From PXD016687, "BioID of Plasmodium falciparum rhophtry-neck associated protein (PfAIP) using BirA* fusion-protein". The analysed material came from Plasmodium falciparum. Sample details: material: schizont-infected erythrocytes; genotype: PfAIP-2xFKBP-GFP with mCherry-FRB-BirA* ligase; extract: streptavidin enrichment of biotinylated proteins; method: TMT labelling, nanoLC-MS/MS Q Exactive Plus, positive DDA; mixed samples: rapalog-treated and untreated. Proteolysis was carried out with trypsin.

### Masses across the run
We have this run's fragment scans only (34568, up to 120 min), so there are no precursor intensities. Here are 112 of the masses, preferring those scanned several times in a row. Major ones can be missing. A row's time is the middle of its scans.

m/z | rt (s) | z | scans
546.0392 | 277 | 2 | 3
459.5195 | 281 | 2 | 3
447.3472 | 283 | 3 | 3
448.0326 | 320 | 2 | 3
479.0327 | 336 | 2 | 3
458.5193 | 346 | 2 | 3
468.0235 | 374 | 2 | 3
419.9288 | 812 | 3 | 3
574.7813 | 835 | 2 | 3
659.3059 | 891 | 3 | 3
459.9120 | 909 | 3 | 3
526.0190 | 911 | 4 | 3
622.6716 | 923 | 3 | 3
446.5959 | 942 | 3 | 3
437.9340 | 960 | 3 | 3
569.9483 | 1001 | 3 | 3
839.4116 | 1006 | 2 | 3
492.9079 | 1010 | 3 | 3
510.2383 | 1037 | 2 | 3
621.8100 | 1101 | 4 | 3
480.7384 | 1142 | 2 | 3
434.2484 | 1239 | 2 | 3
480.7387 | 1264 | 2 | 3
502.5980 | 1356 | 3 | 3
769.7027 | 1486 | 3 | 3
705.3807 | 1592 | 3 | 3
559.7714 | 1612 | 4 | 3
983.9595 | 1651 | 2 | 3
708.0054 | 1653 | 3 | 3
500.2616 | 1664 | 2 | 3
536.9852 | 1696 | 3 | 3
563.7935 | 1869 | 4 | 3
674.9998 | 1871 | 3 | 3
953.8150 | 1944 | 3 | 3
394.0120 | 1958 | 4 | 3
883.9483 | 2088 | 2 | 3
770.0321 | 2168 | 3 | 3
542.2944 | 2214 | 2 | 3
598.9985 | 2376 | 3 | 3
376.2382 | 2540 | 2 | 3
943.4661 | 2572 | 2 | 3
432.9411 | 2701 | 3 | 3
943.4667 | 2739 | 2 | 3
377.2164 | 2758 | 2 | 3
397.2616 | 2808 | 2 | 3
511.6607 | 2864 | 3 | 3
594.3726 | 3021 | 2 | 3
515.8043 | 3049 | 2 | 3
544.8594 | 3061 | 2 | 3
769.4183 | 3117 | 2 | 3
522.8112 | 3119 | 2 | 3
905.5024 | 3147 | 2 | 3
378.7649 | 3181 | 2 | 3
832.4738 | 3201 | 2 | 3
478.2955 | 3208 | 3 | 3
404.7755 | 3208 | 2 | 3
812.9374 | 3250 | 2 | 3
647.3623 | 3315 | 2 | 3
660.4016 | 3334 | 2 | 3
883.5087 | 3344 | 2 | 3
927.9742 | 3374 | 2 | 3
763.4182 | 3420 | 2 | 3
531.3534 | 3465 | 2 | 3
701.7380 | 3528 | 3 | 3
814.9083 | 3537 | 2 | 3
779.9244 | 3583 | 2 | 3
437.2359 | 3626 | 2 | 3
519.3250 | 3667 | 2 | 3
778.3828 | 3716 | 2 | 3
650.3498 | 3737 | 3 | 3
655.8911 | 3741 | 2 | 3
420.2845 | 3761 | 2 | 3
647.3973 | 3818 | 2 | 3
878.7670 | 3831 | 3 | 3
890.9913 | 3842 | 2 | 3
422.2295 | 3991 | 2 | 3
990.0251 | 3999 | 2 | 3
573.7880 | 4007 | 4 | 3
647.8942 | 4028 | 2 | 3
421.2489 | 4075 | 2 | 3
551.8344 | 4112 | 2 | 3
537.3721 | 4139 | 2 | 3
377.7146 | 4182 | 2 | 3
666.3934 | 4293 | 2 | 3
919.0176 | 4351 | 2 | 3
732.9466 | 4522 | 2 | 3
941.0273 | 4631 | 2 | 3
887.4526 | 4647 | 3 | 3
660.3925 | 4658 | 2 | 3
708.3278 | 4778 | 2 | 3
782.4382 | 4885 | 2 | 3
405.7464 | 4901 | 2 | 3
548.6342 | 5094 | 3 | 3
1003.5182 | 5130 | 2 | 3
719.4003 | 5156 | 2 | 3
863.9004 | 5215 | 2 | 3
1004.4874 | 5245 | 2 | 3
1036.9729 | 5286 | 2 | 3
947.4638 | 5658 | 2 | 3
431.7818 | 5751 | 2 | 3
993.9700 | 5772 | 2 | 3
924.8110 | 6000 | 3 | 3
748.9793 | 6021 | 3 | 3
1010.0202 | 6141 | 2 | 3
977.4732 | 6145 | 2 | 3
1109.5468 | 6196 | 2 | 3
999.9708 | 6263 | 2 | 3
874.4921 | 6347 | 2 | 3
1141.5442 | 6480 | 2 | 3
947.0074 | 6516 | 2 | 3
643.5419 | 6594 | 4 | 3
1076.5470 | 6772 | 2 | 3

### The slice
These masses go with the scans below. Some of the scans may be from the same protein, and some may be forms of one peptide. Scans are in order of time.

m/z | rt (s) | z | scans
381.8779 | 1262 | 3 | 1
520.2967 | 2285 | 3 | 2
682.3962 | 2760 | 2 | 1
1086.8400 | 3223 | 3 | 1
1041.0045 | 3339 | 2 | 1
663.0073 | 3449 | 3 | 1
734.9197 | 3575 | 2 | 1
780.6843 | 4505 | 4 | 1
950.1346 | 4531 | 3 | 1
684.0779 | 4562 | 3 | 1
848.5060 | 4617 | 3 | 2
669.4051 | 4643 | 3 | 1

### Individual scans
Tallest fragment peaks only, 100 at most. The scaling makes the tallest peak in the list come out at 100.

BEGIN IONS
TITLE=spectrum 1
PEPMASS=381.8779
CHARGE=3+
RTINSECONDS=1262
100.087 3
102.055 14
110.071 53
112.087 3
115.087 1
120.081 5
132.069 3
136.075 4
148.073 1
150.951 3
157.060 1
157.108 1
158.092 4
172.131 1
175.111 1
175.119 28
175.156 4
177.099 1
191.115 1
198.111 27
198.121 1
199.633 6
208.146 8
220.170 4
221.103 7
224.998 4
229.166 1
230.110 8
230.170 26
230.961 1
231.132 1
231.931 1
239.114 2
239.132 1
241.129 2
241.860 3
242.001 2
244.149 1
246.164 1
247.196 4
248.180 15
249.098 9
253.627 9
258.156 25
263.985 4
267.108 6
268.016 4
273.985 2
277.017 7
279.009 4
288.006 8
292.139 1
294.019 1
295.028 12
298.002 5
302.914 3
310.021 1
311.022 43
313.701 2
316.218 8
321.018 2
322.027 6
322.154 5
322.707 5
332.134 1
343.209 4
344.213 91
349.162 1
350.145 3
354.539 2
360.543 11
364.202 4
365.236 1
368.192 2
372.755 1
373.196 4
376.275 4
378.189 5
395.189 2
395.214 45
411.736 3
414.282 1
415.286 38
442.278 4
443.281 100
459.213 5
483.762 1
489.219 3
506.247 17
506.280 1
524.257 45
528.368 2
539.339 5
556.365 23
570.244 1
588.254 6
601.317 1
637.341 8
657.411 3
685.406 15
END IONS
Peptide matches:
#1 (tmt)-NVLEHM(ox)R, almost certain, 99%
Protein: DNA mismatch repair protein (PF3D7_0505500, Q8I447)
Ion assignments: E immonium 102.055; H immonium 110.071; R-NH3 immonium 112.087; y_1-H2O 157.108; y_1-NH3 158.092; y_1 175.119; y_3-CH4SO²⁺ 198.111; y_3²⁺ 230.110; intact tag 230.170; internal EH-CO 239.114; internal EH-H2O 249.098; y_2-CH4SO 258.156; internal EH 267.108; a_1 316.218; y_2 322.154; b_1 344.213; precursor-CH4SO³⁺ 360.543; y_3-CH4SO 395.214; b_5²⁺ 411.736; a_2 415.286; b_2 443.281; y_3 459.213; y_4-CH4SO 524.257; a_3 528.368; b_3-NH3 539.339; b_3 556.365; y_4-H2O 570.244; y_4 588.254; y_5-CH4SO 637.341; a_4 657.411; b_4 685.406

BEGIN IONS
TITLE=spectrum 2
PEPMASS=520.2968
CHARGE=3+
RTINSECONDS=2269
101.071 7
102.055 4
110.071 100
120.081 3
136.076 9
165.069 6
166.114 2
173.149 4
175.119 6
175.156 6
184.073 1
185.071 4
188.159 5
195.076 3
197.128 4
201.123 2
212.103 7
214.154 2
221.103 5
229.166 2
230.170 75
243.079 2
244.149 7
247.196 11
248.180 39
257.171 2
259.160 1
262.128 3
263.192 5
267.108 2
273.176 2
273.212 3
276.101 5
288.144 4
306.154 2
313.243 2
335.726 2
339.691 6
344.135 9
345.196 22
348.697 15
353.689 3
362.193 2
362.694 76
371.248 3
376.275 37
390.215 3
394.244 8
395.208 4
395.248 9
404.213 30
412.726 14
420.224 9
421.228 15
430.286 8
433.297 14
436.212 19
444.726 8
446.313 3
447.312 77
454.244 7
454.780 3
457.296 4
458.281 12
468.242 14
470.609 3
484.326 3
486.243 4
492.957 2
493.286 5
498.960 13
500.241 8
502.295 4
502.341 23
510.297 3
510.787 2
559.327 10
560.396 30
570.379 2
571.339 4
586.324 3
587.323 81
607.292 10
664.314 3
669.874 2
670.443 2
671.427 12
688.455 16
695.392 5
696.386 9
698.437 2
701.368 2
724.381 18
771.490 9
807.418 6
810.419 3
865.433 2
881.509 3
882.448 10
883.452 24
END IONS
Peptide matches:
#1 (tmt)-DIEHM(ox)QIAK(tmt), almost certain, 99%
Protein: Uncharacterized protein (PF3D7_1142300, Q8IHU2)
Ion assignments: Q immonium 101.071; E immonium 102.055; H immonium 110.071; intact tag 230.170; internal EH 267.108; internal M(ox)Q 276.101; b_1 345.196; b_4-H2O²⁺ 353.689; b_4²⁺ 362.694; y_1 376.275; a_2 430.286; b_5²⁺ 436.212; y_2 447.312; b_2 458.281; precursor-CH4SO³⁺ 498.960; b_6²⁺ 500.241; a_3 559.327; y_3 560.396; b_3 587.323; y_4-H2O 670.443; y_4-NH3 671.427; y_4 688.455; a_4 696.386; b_4 724.381; y_5-CH4SO 771.490; b_5-CH4SO 807.418

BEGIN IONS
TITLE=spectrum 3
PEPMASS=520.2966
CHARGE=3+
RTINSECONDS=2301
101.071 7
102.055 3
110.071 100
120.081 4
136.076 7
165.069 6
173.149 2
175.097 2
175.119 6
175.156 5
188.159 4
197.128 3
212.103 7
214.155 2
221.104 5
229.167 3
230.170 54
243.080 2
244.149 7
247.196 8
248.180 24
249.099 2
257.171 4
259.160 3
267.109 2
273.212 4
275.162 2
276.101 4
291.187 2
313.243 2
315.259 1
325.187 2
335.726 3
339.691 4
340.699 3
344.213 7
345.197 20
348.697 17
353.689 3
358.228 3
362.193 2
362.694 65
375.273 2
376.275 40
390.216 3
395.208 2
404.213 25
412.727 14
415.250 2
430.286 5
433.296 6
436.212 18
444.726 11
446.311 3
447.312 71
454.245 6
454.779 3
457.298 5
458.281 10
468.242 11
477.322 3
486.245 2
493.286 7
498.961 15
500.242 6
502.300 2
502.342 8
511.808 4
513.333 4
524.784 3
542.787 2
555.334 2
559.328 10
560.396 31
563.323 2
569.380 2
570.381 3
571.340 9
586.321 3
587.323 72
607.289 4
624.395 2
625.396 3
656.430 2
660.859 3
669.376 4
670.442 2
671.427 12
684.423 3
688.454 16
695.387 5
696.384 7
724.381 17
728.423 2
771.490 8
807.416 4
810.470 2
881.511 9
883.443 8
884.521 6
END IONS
The same precursor as scan 2. Recurring here: that scan's b_4, b_4²⁺, b_5²⁺, b_6²⁺, y_1, y_2, y_3 and y_4.
Peptide matches:
#1 (tmt)-DIEHM(ox)QIAK(tmt), almost certain, 99%
Protein: Uncharacterized protein (PF3D7_1142300, Q8IHU2)
Ion assignments: Q immonium 101.071; E immonium 102.055; H immonium 110.071; intact tag 230.170; internal EH-H2O 249.099; internal EH 267.109; internal M(ox)Q 276.101; b_1 345.197; b_4-H2O²⁺ 353.689; b_4²⁺ 362.694; y_1 376.275; a_2 430.286; b_5²⁺ 436.212; y_2 447.312; b_2 458.281; precursor-CH4SO³⁺ 498.961; b_6²⁺ 500.242; y_7-NH3²⁺ 542.787; a_3 559.328; y_3 560.396; b_3 587.323; y_4-H2O 670.442; y_4-NH3 671.427; y_4 688.454; a_4 696.384; b_4 724.381; y_5-CH4SO 771.490; b_5-CH4SO 807.416

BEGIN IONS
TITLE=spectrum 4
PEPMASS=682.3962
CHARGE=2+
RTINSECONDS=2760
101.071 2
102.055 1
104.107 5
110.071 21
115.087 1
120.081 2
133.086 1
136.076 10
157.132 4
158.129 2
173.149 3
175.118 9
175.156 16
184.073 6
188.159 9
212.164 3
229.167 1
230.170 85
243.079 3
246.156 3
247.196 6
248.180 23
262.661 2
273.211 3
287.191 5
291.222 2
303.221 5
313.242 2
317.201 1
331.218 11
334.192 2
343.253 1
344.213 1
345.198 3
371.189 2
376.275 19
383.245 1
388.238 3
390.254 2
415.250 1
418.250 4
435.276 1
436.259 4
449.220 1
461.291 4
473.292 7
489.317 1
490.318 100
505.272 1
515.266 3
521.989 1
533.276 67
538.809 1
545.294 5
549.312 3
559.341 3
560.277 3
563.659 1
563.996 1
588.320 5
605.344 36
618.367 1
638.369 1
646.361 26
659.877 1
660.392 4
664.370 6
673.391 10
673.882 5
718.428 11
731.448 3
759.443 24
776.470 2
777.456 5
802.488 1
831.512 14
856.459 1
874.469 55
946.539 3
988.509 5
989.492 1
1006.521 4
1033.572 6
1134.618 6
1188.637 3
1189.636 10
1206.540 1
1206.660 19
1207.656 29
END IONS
Peptide matches:
#1 (tmt)-TSDIIN(deam)NK(tmt), almost certain, 99%
Protein: Putative histone-lysine N-methyltransferase 1 (SET1, C6KTD2)
Ion assignments: intact tag 230.170; a_1 303.221; b_1 331.218; y_1 376.275; a_2 390.254; b_2 418.250; y_2-NH3 473.292; y_2 490.318; b_3-H2O 515.266; b_3 533.276; y_3-NH3 588.320; y_3 605.344; a_4 618.367; b_4 646.361; precursor-H2O²⁺ 673.391; precursor-NH3²⁺ 673.882; y_4 718.428; a_5 731.448; b_5 759.443; y_5 831.512; b_6-H2O 856.459; b_6 874.469; y_6 946.539; b_7 988.509; y_7 1033.572

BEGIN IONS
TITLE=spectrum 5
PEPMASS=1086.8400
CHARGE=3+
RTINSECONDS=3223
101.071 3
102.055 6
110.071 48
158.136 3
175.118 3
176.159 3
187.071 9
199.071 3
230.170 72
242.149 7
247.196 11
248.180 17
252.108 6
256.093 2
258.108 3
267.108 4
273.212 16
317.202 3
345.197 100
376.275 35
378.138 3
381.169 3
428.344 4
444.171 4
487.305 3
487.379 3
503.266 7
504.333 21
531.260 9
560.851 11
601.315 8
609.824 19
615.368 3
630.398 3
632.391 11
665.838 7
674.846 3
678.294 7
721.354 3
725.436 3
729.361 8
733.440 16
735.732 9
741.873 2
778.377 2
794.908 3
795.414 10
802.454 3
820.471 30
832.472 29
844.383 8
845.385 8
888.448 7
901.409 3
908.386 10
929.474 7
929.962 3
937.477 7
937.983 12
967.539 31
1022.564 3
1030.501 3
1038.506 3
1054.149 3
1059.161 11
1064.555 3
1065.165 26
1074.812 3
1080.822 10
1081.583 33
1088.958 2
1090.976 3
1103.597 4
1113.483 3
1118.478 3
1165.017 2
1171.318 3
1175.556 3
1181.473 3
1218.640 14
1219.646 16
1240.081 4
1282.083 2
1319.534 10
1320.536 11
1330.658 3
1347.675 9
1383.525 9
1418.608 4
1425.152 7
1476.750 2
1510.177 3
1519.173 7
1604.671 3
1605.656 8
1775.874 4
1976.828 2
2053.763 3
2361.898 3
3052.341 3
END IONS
Peptide matches:
#1 (tmt)-N(deam)GEM(ox)TEGSESDVGELQEHNFSTQQK(tmt) via the M+2 peak, highly likely, 90%
Protein: JESEBL (jesebl, Q8IAD6)
Ion assignments: Q immonium 101.071; E immonium 102.055; H immonium 110.071; internal GE 187.071; intact tag 230.170; internal LQ 242.149; internal HN 252.108; internal QE 258.108; internal EH 267.108; a_1 317.202; b_1 345.197; y_1 376.275; y_2-NH3 487.305; a_3 503.266; y_2 504.333; b_3 531.260; y_8-NH3²⁺ 601.315; y_8²⁺ 609.824; y_3-NH3 615.368; y_3 632.391; y_9-NH3²⁺ 665.838; b_4 678.294; y_4 733.440; y_5-H2O 802.454; y_5 820.471; b_6-CH4SO 844.383; b_6-CH4SO isotope 845.385; b_7-CH4SO 901.409; b_6 908.386; y_14²⁺ 937.477; y_14²⁺ isotope 937.983; y_6 967.539; y_16²⁺ 1038.506; y_7-NH3 1064.555; y_7 1081.583; b_9 1181.473; y_8 1218.640; y_8 isotope 1219.646; b_11-CH4SO 1319.534; b_11-CH4SO isotope 1320.536; y_9-NH3 1330.658; y_9 1347.675; b_12-CH4SO 1418.608; b_14-CH4SO 1604.671

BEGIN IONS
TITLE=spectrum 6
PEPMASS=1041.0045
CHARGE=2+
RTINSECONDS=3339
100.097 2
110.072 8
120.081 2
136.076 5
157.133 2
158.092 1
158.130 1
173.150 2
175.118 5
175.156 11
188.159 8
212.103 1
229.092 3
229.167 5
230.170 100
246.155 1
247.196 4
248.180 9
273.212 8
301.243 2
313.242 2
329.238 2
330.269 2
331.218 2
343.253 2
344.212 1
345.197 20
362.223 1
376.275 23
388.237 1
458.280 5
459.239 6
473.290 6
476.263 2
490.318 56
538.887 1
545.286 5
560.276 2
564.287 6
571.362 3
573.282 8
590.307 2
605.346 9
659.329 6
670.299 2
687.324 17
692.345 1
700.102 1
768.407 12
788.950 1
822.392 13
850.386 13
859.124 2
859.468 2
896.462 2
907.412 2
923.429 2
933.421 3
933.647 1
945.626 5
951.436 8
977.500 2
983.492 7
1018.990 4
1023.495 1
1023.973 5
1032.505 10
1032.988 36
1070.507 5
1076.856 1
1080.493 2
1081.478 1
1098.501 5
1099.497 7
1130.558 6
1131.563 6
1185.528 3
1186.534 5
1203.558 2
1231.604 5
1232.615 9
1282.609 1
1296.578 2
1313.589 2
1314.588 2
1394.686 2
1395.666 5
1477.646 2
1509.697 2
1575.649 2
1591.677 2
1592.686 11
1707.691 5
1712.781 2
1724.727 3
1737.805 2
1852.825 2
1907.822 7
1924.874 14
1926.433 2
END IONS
Peptide matches:
#1 (tmt)-DNNNYTFSQYDNK(tmt), almost certain, 99%
Protein: DNA mismatch repair protein (PF3D7_0505500, Q8I447)
Ion assignments: F immonium 120.081; Y immonium 136.076; intact tag 230.170; b_1 345.197; y_1 376.275; b_2 459.239; y_2-NH3 473.290; y_2 490.318; a_3 545.286; b_3 573.282; y_3 605.346; a_4 659.329; b_4-NH3 670.299; b_4 687.324; y_4 768.407; a_5 822.392; b_5 850.386; y_5 896.462; b_6-H2O 933.421; b_6 951.436; y_6 983.492; a_7 1070.507; b_7-H2O 1080.493; b_7-NH3 1081.478; b_7 1098.501; y_7 1130.558; y_7 isotope 1131.563; b_8 1185.528; y_8 1231.604; b_9-NH3 1296.578; b_9 1313.589; b_9 isotope 1314.588; y_9 1394.686; b_11 1591.677

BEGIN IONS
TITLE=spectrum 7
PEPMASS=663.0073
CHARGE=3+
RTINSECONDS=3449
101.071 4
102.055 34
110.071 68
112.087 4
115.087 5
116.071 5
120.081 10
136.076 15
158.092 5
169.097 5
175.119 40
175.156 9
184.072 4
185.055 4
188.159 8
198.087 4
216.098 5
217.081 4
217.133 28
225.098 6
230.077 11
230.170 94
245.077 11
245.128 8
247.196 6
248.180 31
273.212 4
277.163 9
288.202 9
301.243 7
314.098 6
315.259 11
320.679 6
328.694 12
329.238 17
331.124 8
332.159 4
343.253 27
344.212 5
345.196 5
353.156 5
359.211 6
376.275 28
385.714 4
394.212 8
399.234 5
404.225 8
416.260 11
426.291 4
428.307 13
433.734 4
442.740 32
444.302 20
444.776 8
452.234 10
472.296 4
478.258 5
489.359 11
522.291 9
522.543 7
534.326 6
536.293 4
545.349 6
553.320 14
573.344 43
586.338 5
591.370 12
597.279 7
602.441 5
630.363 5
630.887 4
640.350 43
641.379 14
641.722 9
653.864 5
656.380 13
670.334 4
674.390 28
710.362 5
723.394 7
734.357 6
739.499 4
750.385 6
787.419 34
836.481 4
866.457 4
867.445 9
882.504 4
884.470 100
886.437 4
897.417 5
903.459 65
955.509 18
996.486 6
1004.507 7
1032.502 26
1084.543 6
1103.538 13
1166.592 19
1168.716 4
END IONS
Peptide matches:
#1 (tmt)-ITETNDEAPFSHQLR, almost certain, 99%
Protein: Uncharacterized protein (PF3D7_1359900, A0A5K1K916)
Ion assignments: Q immonium 101.071; E immonium 102.055; H immonium 110.071; R-NH3 immonium 112.087; F immonium 120.081; y_1-NH3 158.092; internal AP 169.097; y_1 175.119; internal TN-H2O 198.087; internal TN 216.098; internal DE-CO 217.081; internal PF-CO 217.133; internal SH 225.098; internal ND 230.077; intact tag 230.170; internal DE 245.077; internal PF 245.128; y_4²⁺ 277.163; y_2 288.202; a_1 315.259; y_5²⁺ 320.679; internal TND 331.124; internal PFS 332.159; b_1 343.253; internal SHQ 353.156; y_6²⁺ 394.212; y_3-NH3 399.234; y_3 416.260; b_2-H2O 426.291; y_7-H2O²⁺ 433.734; y_7²⁺ 442.740; b_2 444.302; y_8²⁺ 478.258; y_4-NH3 536.293; a_3 545.349; y_4 553.320; b_3 573.344; internal PFSHQ 597.279; y_5 640.350; b_4-H2O 656.380; b_4 674.390; internal PFSHQL 710.362; y_6 787.419; y_7-H2O 866.457; y_7-NH3 867.445; y_7 884.470; b_6-NH3 886.437; b_6 903.459; y_8 955.509; a_7 1004.507; b_7 1032.502; y_9 1084.543; b_8 1103.538

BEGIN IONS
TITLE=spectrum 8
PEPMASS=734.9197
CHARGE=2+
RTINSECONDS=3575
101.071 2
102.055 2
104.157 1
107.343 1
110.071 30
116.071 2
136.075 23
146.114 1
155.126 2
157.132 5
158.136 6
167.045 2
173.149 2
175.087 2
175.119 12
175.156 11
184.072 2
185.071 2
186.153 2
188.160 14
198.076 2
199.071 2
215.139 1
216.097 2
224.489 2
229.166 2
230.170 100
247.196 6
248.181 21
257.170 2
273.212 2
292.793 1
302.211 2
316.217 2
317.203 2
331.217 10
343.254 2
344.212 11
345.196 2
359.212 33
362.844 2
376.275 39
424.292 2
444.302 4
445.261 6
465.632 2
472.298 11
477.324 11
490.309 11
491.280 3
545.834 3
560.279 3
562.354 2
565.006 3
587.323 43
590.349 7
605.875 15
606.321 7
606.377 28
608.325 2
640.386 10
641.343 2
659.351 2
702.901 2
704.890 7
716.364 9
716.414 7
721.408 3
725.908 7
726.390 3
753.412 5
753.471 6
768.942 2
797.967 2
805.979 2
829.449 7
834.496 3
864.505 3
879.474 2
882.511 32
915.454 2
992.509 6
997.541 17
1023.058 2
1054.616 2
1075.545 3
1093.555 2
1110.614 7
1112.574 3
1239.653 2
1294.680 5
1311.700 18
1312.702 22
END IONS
Peptide matches:
#1 (tmt)-EIN(deam)EIYTK(tmt), almost certain, 99%
Protein: DNA mismatch repair protein (PF3D7_0505500, Q8I447)
Ion assignments: E immonium 102.055; Y immonium 136.075; intact tag 230.170; a_1 331.217; b_1 359.212; y_1 376.275; a_2 444.302; b_2 472.298; y_2 477.324; b_3 587.323; y_3 640.386; b_4 716.364; precursor-H2O²⁺ 725.908; y_4 753.471; b_5 829.449; y_5-H2O 864.505; y_5 882.511; b_6 992.509; y_6 997.541; b_7-H2O 1075.545; b_7 1093.555; y_7 1110.614

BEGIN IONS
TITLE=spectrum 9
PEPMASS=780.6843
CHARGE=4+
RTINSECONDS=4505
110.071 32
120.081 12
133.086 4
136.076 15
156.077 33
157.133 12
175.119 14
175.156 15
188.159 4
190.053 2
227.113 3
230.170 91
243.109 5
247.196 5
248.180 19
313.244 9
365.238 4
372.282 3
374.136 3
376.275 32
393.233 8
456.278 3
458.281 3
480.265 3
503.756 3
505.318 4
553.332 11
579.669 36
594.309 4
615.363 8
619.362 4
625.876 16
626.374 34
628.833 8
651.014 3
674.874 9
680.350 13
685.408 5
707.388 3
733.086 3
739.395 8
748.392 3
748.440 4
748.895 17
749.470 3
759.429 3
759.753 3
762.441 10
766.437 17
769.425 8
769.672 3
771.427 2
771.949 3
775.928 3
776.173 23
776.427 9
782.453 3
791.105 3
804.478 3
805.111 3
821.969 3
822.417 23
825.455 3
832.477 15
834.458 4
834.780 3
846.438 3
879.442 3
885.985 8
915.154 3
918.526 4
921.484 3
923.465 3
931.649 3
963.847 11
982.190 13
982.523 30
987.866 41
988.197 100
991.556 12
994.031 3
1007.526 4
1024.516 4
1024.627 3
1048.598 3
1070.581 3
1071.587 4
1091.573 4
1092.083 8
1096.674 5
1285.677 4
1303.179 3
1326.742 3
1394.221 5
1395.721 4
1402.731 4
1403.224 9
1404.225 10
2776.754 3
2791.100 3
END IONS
Peptide matches:
#1 (tmt)-YSNLDTTIFK(tmt)ENEK(tmt)ENEK(tmt) via the M+1 peak, almost certain, 99%
Protein: Putative histone-lysine N-methyltransferase 1 (SET1, C6KTD2)
Ion assignments: F immonium 120.081; Y immonium 136.076; intact tag 230.170; a_1 365.238; y_1 376.275; b_1 393.233; b_2 480.265; y_2 505.318; y_5²⁺ 553.332; b_3 594.309; y_3 619.362; y_7²⁺ 674.874; b_4 707.388; y_8²⁺ 739.395; y_4 748.392; y_13³⁺ 766.437; precursor-H2O⁴⁺ 775.928; precursor-NH3⁴⁺ 776.173; precursor-NH3⁴⁺ isotope 776.427; b_14³⁺ 791.105; b_5 822.417; b_11²⁺ 885.985; b_17³⁺ 915.154; b_6 923.465; y_10²⁺ 991.556; b_13²⁺ 1007.526; b_7 1024.516

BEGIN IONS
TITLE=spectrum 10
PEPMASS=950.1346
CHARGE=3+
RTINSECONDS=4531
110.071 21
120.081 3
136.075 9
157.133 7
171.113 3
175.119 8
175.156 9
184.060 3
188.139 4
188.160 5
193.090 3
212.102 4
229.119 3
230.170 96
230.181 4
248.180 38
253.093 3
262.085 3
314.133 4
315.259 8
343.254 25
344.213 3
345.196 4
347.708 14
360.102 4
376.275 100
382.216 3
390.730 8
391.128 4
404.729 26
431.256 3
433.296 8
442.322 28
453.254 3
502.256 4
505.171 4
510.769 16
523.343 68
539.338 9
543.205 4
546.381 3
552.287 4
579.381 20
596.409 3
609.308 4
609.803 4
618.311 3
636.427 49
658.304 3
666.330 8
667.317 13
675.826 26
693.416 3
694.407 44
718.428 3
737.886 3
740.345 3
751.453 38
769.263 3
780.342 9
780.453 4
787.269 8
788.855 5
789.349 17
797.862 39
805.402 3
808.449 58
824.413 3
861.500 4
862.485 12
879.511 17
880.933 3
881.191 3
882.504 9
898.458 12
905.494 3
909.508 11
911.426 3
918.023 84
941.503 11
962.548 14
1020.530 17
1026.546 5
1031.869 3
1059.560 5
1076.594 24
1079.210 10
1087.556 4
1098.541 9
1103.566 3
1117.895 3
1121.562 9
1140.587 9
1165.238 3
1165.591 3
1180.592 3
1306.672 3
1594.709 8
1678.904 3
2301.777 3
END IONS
Peptide matches:
#1 (tmt)-IVHDNPDTNDEDINM(ox)QN(deam)LFK(tmt) via the M+1 peak, highly likely, 90%
Protein: eIF3h C-terminal domain-containing protein (PF3D7_1419700, Q8ILQ3)
Ion assignments: H immonium 110.071; F immonium 120.081; internal NP 212.102; internal DI 229.119; intact tag 230.170; internal HD 253.093; internal NM(ox) 262.085; internal PDT 314.133; a_1 315.259; b_1 343.254; b_4²⁺ 347.708; internal DED 360.102; y_1 376.275; internal M(ox)QN(deam) 391.128; b_5²⁺ 404.729; b_2 442.322; b_6²⁺ 453.254; b_7-NH3²⁺ 502.256; internal NM(ox)QN(deam) 505.171; b_7²⁺ 510.769; y_2 523.343; internal PDTND 543.205; b_8-H2O²⁺ 552.287; b_3 579.381; b_9-H2O²⁺ 609.308; b_9-NH3²⁺ 609.803; b_9²⁺ 618.311; y_3 636.427; b_10-NH3²⁺ 667.317; b_10²⁺ 675.826; b_4 694.407; b_11²⁺ 740.345; y_4 751.453; a_5 780.453; b_12-H2O²⁺ 788.855; b_12-NH3²⁺ 789.349; b_12²⁺ 797.862; b_5 808.449; y_5-NH3 862.485; y_5 879.511; b_6 905.494; b_14²⁺ 911.426; y_6-CH4SO 962.548; b_7 1020.530; y_6 1026.546; y_7-CH4SO 1076.594; b_8-H2O 1103.566; y_7 1140.587; b_12 1594.709

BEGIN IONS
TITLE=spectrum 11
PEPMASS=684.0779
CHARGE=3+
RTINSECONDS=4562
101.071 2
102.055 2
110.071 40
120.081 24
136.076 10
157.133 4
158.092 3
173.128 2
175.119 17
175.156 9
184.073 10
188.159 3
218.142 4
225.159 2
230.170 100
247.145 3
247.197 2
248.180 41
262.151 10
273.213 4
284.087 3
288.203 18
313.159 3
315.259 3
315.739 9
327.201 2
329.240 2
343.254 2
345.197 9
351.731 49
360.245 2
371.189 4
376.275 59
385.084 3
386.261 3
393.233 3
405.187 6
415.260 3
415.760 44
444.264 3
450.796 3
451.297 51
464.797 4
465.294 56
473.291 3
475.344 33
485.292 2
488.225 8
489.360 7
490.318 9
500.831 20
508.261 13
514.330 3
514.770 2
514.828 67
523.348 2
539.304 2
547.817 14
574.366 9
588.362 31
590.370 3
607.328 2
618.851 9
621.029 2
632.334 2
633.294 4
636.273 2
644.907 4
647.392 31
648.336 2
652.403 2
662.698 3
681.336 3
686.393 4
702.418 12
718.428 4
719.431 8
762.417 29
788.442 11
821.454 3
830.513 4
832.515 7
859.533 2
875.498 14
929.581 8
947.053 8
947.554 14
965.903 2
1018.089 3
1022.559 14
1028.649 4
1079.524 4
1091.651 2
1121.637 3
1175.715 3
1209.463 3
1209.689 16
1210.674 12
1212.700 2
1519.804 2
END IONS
Peptide matches:
#1 (tmt)-K(tmt)DQVVFIDGDVK(tmt), almost certain, 99%
Protein: Putative histone-lysine N-methyltransferase 1 (SET1, C6KTD2)
Ion assignments: Q immonium 101.071; F immonium 120.081; intact tag 230.170; internal VF 247.145; internal QVV 327.201; b_2²⁺ 351.731; y_1 376.275; b_3²⁺ 415.760; b_4²⁺ 465.294; y_2 475.344; b_5²⁺ 514.828; b_6²⁺ 588.362; y_3 590.370; b_7²⁺ 644.907; y_4 647.392; b_8²⁺ 702.418; y_5 762.417; b_10²⁺ 788.442; b_3 830.513; y_6 875.498; b_4 929.581; b_5 1028.649; y_8 1121.637; b_6 1175.715

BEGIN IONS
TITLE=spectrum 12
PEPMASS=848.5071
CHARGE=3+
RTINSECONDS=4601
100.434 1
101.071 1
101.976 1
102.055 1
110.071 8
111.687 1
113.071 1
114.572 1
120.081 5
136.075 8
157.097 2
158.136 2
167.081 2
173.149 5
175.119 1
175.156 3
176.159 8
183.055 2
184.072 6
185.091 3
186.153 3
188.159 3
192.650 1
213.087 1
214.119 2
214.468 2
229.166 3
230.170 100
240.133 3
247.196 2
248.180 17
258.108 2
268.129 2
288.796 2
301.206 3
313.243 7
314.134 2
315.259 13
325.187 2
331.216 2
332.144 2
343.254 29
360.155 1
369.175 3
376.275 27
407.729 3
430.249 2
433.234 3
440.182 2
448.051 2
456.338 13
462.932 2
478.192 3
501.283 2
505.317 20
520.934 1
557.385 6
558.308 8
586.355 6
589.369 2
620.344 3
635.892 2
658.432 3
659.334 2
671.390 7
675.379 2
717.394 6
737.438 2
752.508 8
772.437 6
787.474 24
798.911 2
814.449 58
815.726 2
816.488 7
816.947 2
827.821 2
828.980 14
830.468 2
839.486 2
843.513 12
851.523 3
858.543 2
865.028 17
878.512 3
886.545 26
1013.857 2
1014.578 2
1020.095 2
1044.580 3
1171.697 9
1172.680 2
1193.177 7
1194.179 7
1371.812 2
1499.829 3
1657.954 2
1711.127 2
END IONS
Peptide matches:
#1 (tmt)-IITTEVPSTTVK(tmt)PPDEK(tmt) via the M+1 peak, almost certain, 99%
Protein: JESEBL (jesebl, Q8IAD6)
Ion assignments: E immonium 102.055; internal PS-CO 157.097; internal PS-H2O 167.081; internal PS 185.091; internal PD 213.087; intact tag 230.170; internal TTE-H2O 314.134; a_1 315.259; internal TTE 332.144; b_1 343.254; y_1 376.275; y_5²⁺ 407.729; b_2 456.338; y_2 505.317; b_3 557.385; y_6²⁺ 586.355; y_3 620.344; y_7²⁺ 635.892; b_4 658.432; y_4 717.394; b_5 787.474; y_5 814.449; y_11²⁺ 828.980; internal PSTTVK(tmt) 843.513; a_6 858.543; b_12²⁺ 865.028; y_12²⁺ 878.512; b_6 886.545

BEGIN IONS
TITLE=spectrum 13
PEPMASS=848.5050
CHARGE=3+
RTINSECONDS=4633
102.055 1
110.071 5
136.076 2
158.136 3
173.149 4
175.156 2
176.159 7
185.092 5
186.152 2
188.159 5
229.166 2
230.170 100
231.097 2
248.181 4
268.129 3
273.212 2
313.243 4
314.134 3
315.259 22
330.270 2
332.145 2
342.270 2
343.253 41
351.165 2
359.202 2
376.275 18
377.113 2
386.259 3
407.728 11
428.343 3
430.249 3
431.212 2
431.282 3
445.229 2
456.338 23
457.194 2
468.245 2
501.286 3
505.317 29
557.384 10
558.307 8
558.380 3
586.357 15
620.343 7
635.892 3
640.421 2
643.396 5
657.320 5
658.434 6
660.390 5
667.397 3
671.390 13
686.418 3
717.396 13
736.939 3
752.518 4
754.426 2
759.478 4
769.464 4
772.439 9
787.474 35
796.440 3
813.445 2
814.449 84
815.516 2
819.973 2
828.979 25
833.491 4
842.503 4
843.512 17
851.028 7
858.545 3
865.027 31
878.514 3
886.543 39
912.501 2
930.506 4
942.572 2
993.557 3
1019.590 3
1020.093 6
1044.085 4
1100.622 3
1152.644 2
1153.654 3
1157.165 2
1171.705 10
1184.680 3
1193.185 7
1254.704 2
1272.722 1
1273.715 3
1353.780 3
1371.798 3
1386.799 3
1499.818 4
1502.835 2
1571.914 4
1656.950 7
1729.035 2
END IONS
Peptide matches:
#1 (tmt)-IITTEVPSTTVK(tmt)PPDEK(tmt) via the M+1 peak, almost certain, 99%
Protein: JESEBL (jesebl, Q8IAD6)
Ion assignments: E immonium 102.055; internal PS 185.092; intact tag 230.170; internal TE 231.097; internal TTE-H2O 314.134; a_1 315.259; internal TTE 332.145; b_1 343.253; y_4²⁺ 359.202; y_1 376.275; y_5²⁺ 407.728; a_2 428.343; internal TTEV 431.212; internal ITTE 445.229; b_2 456.338; y_2 505.317; b_3 557.384; internal TVK(tmt) 558.380; y_6²⁺ 586.357; y_3 620.343; y_7²⁺ 635.892; b_4-H2O 640.421; b_4 658.434; internal K(tmt)PPD 667.397; y_8²⁺ 686.418; y_4 717.396; y_9²⁺ 736.939; a_5 759.478; b_5-H2O 769.464; b_5 787.474; y_5-H2O 796.440; y_5 814.449; y_11-H2O²⁺ 819.973; y_11²⁺ 828.979; internal PSTTVK(tmt) 843.512; a_6 858.545; b_12²⁺ 865.027; y_12²⁺ 878.514; b_6 886.543; y_14²⁺ 993.557; b_15²⁺ 1019.590; b_15²⁺ isotope 1020.093; y_15²⁺ 1044.085; y_16²⁺ 1100.622; b_9-H2O 1153.654; y_6 1171.705; b_10-H2O 1254.704; b_10 1272.722; b_10 isotope 1273.715; b_11-H2O 1353.780; b_11 1371.798; y_11 1656.950; b_12 1729.035

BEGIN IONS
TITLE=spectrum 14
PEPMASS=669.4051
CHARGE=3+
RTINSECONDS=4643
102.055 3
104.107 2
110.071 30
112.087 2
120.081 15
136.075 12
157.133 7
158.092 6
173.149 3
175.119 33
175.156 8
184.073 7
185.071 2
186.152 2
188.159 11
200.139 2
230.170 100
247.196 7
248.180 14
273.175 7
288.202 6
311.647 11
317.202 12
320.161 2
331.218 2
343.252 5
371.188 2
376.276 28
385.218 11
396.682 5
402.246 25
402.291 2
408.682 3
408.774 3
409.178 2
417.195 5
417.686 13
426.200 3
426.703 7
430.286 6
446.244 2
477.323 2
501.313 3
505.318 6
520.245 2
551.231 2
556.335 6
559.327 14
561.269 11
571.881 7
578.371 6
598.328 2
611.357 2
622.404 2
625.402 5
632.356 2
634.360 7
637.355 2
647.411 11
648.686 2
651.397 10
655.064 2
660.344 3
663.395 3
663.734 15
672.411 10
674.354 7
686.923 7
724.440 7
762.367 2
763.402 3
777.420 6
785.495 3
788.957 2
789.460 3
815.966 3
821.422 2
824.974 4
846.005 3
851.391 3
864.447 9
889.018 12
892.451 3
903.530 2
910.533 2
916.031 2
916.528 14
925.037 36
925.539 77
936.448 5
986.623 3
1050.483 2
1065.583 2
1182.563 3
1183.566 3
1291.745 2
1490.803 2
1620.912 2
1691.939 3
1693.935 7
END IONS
Peptide matches:
#1 (tmt)-SLELLK(tmt)TEQ(deam)EK(tmt), almost certain, 99%
Protein: eIF3h C-terminal domain-containing protein (PF3D7_1419700, Q8ILQ3)
Ion assignments: E immonium 102.055; intact tag 230.170; b_1 317.202; y_1 376.276; a_2 402.291; b_2 430.286; y_2 505.318; b_3 559.327; b_6²⁺ 571.881; y_6²⁺ 611.357; b_7²⁺ 622.404; y_3 634.360; precursor-H2O³⁺ 663.395; b_4 672.411; b_8²⁺ 686.923; y_8²⁺ 724.440; y_4 763.402; b_5 785.495; y_9²⁺ 788.957; y_9²⁺ isotope 789.460; b_10²⁺ 815.966; y_5 864.447

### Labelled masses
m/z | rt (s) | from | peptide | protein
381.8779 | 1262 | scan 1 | (tmt)-NVLEHM(ox)R | DNA mismatch repair protein (Q8I447)
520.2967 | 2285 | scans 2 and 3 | (tmt)-DIEHM(ox)QIAK(tmt) | Uncharacterized protein (Q8IHU2)
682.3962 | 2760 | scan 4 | (tmt)-TSDIIN(deam)NK(tmt) | SET1
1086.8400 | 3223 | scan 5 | (tmt)-N(deam)GEM(ox)TEGSESDVGELQEHNFSTQQK(tmt) via the M+2 peak | jesebl
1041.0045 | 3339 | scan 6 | (tmt)-DNNNYTFSQYDNK(tmt) | DNA mismatch repair protein (Q8I447)
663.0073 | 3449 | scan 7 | (tmt)-ITETNDEAPFSHQLR | Uncharacterized protein (A0A5K1K916)
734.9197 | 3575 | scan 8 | (tmt)-EIN(deam)EIYTK(tmt) | DNA mismatch repair protein (Q8I447)
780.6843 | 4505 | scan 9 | (tmt)-YSNLDTTIFK(tmt)ENEK(tmt)ENEK(tmt) via the M+1 peak | SET1
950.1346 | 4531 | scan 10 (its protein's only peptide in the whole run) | (tmt)-IVHDNPDTNDEDINM(ox)QN(deam)LFK(tmt) via the M+1 peak | eIF3h C-terminal domain-containing protein (Q8ILQ3) (rests on one peptide)
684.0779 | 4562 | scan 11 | (tmt)-K(tmt)DQVVFIDGDVK(tmt) | SET1
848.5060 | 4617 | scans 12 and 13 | (tmt)-IITTEVPSTTVK(tmt)PPDEK(tmt) via the M+1 peak | jesebl
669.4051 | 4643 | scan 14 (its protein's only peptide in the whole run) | (tmt)-SLELLK(tmt)TEQ(deam)EK(tmt) | eIF3h C-terminal domain-containing protein (Q8ILQ3) (rests on one peptide)

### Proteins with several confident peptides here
- Scans 1, 6 and 8: 3 peptides of DNA mismatch repair protein (PF3D7_0505500, Q8I447). These scans cover residues 510-517, 583-595 and 948-954 of its 1350 residues.
- Scans 4, 9 and 11: 3 peptides of Putative histone-lysine N-methyltransferase 1 (SET1, C6KTD2). These scans cover residues 2987-2998, 4361-4368 and 6567-6584 of its 6753 residues.
- Scans 5, 12 and 13: 2 peptides of JESEBL (jesebl, Q8IAD6). These scans cover residues 1202-1218 and 1307-1331 of its 1566 residues.
- Scans 10 and 14: 2 peptides of eIF3h C-terminal domain-containing protein (PF3D7_1419700, Q8ILQ3). These scans cover residues 405-415 and 446-465 of its 509 residues.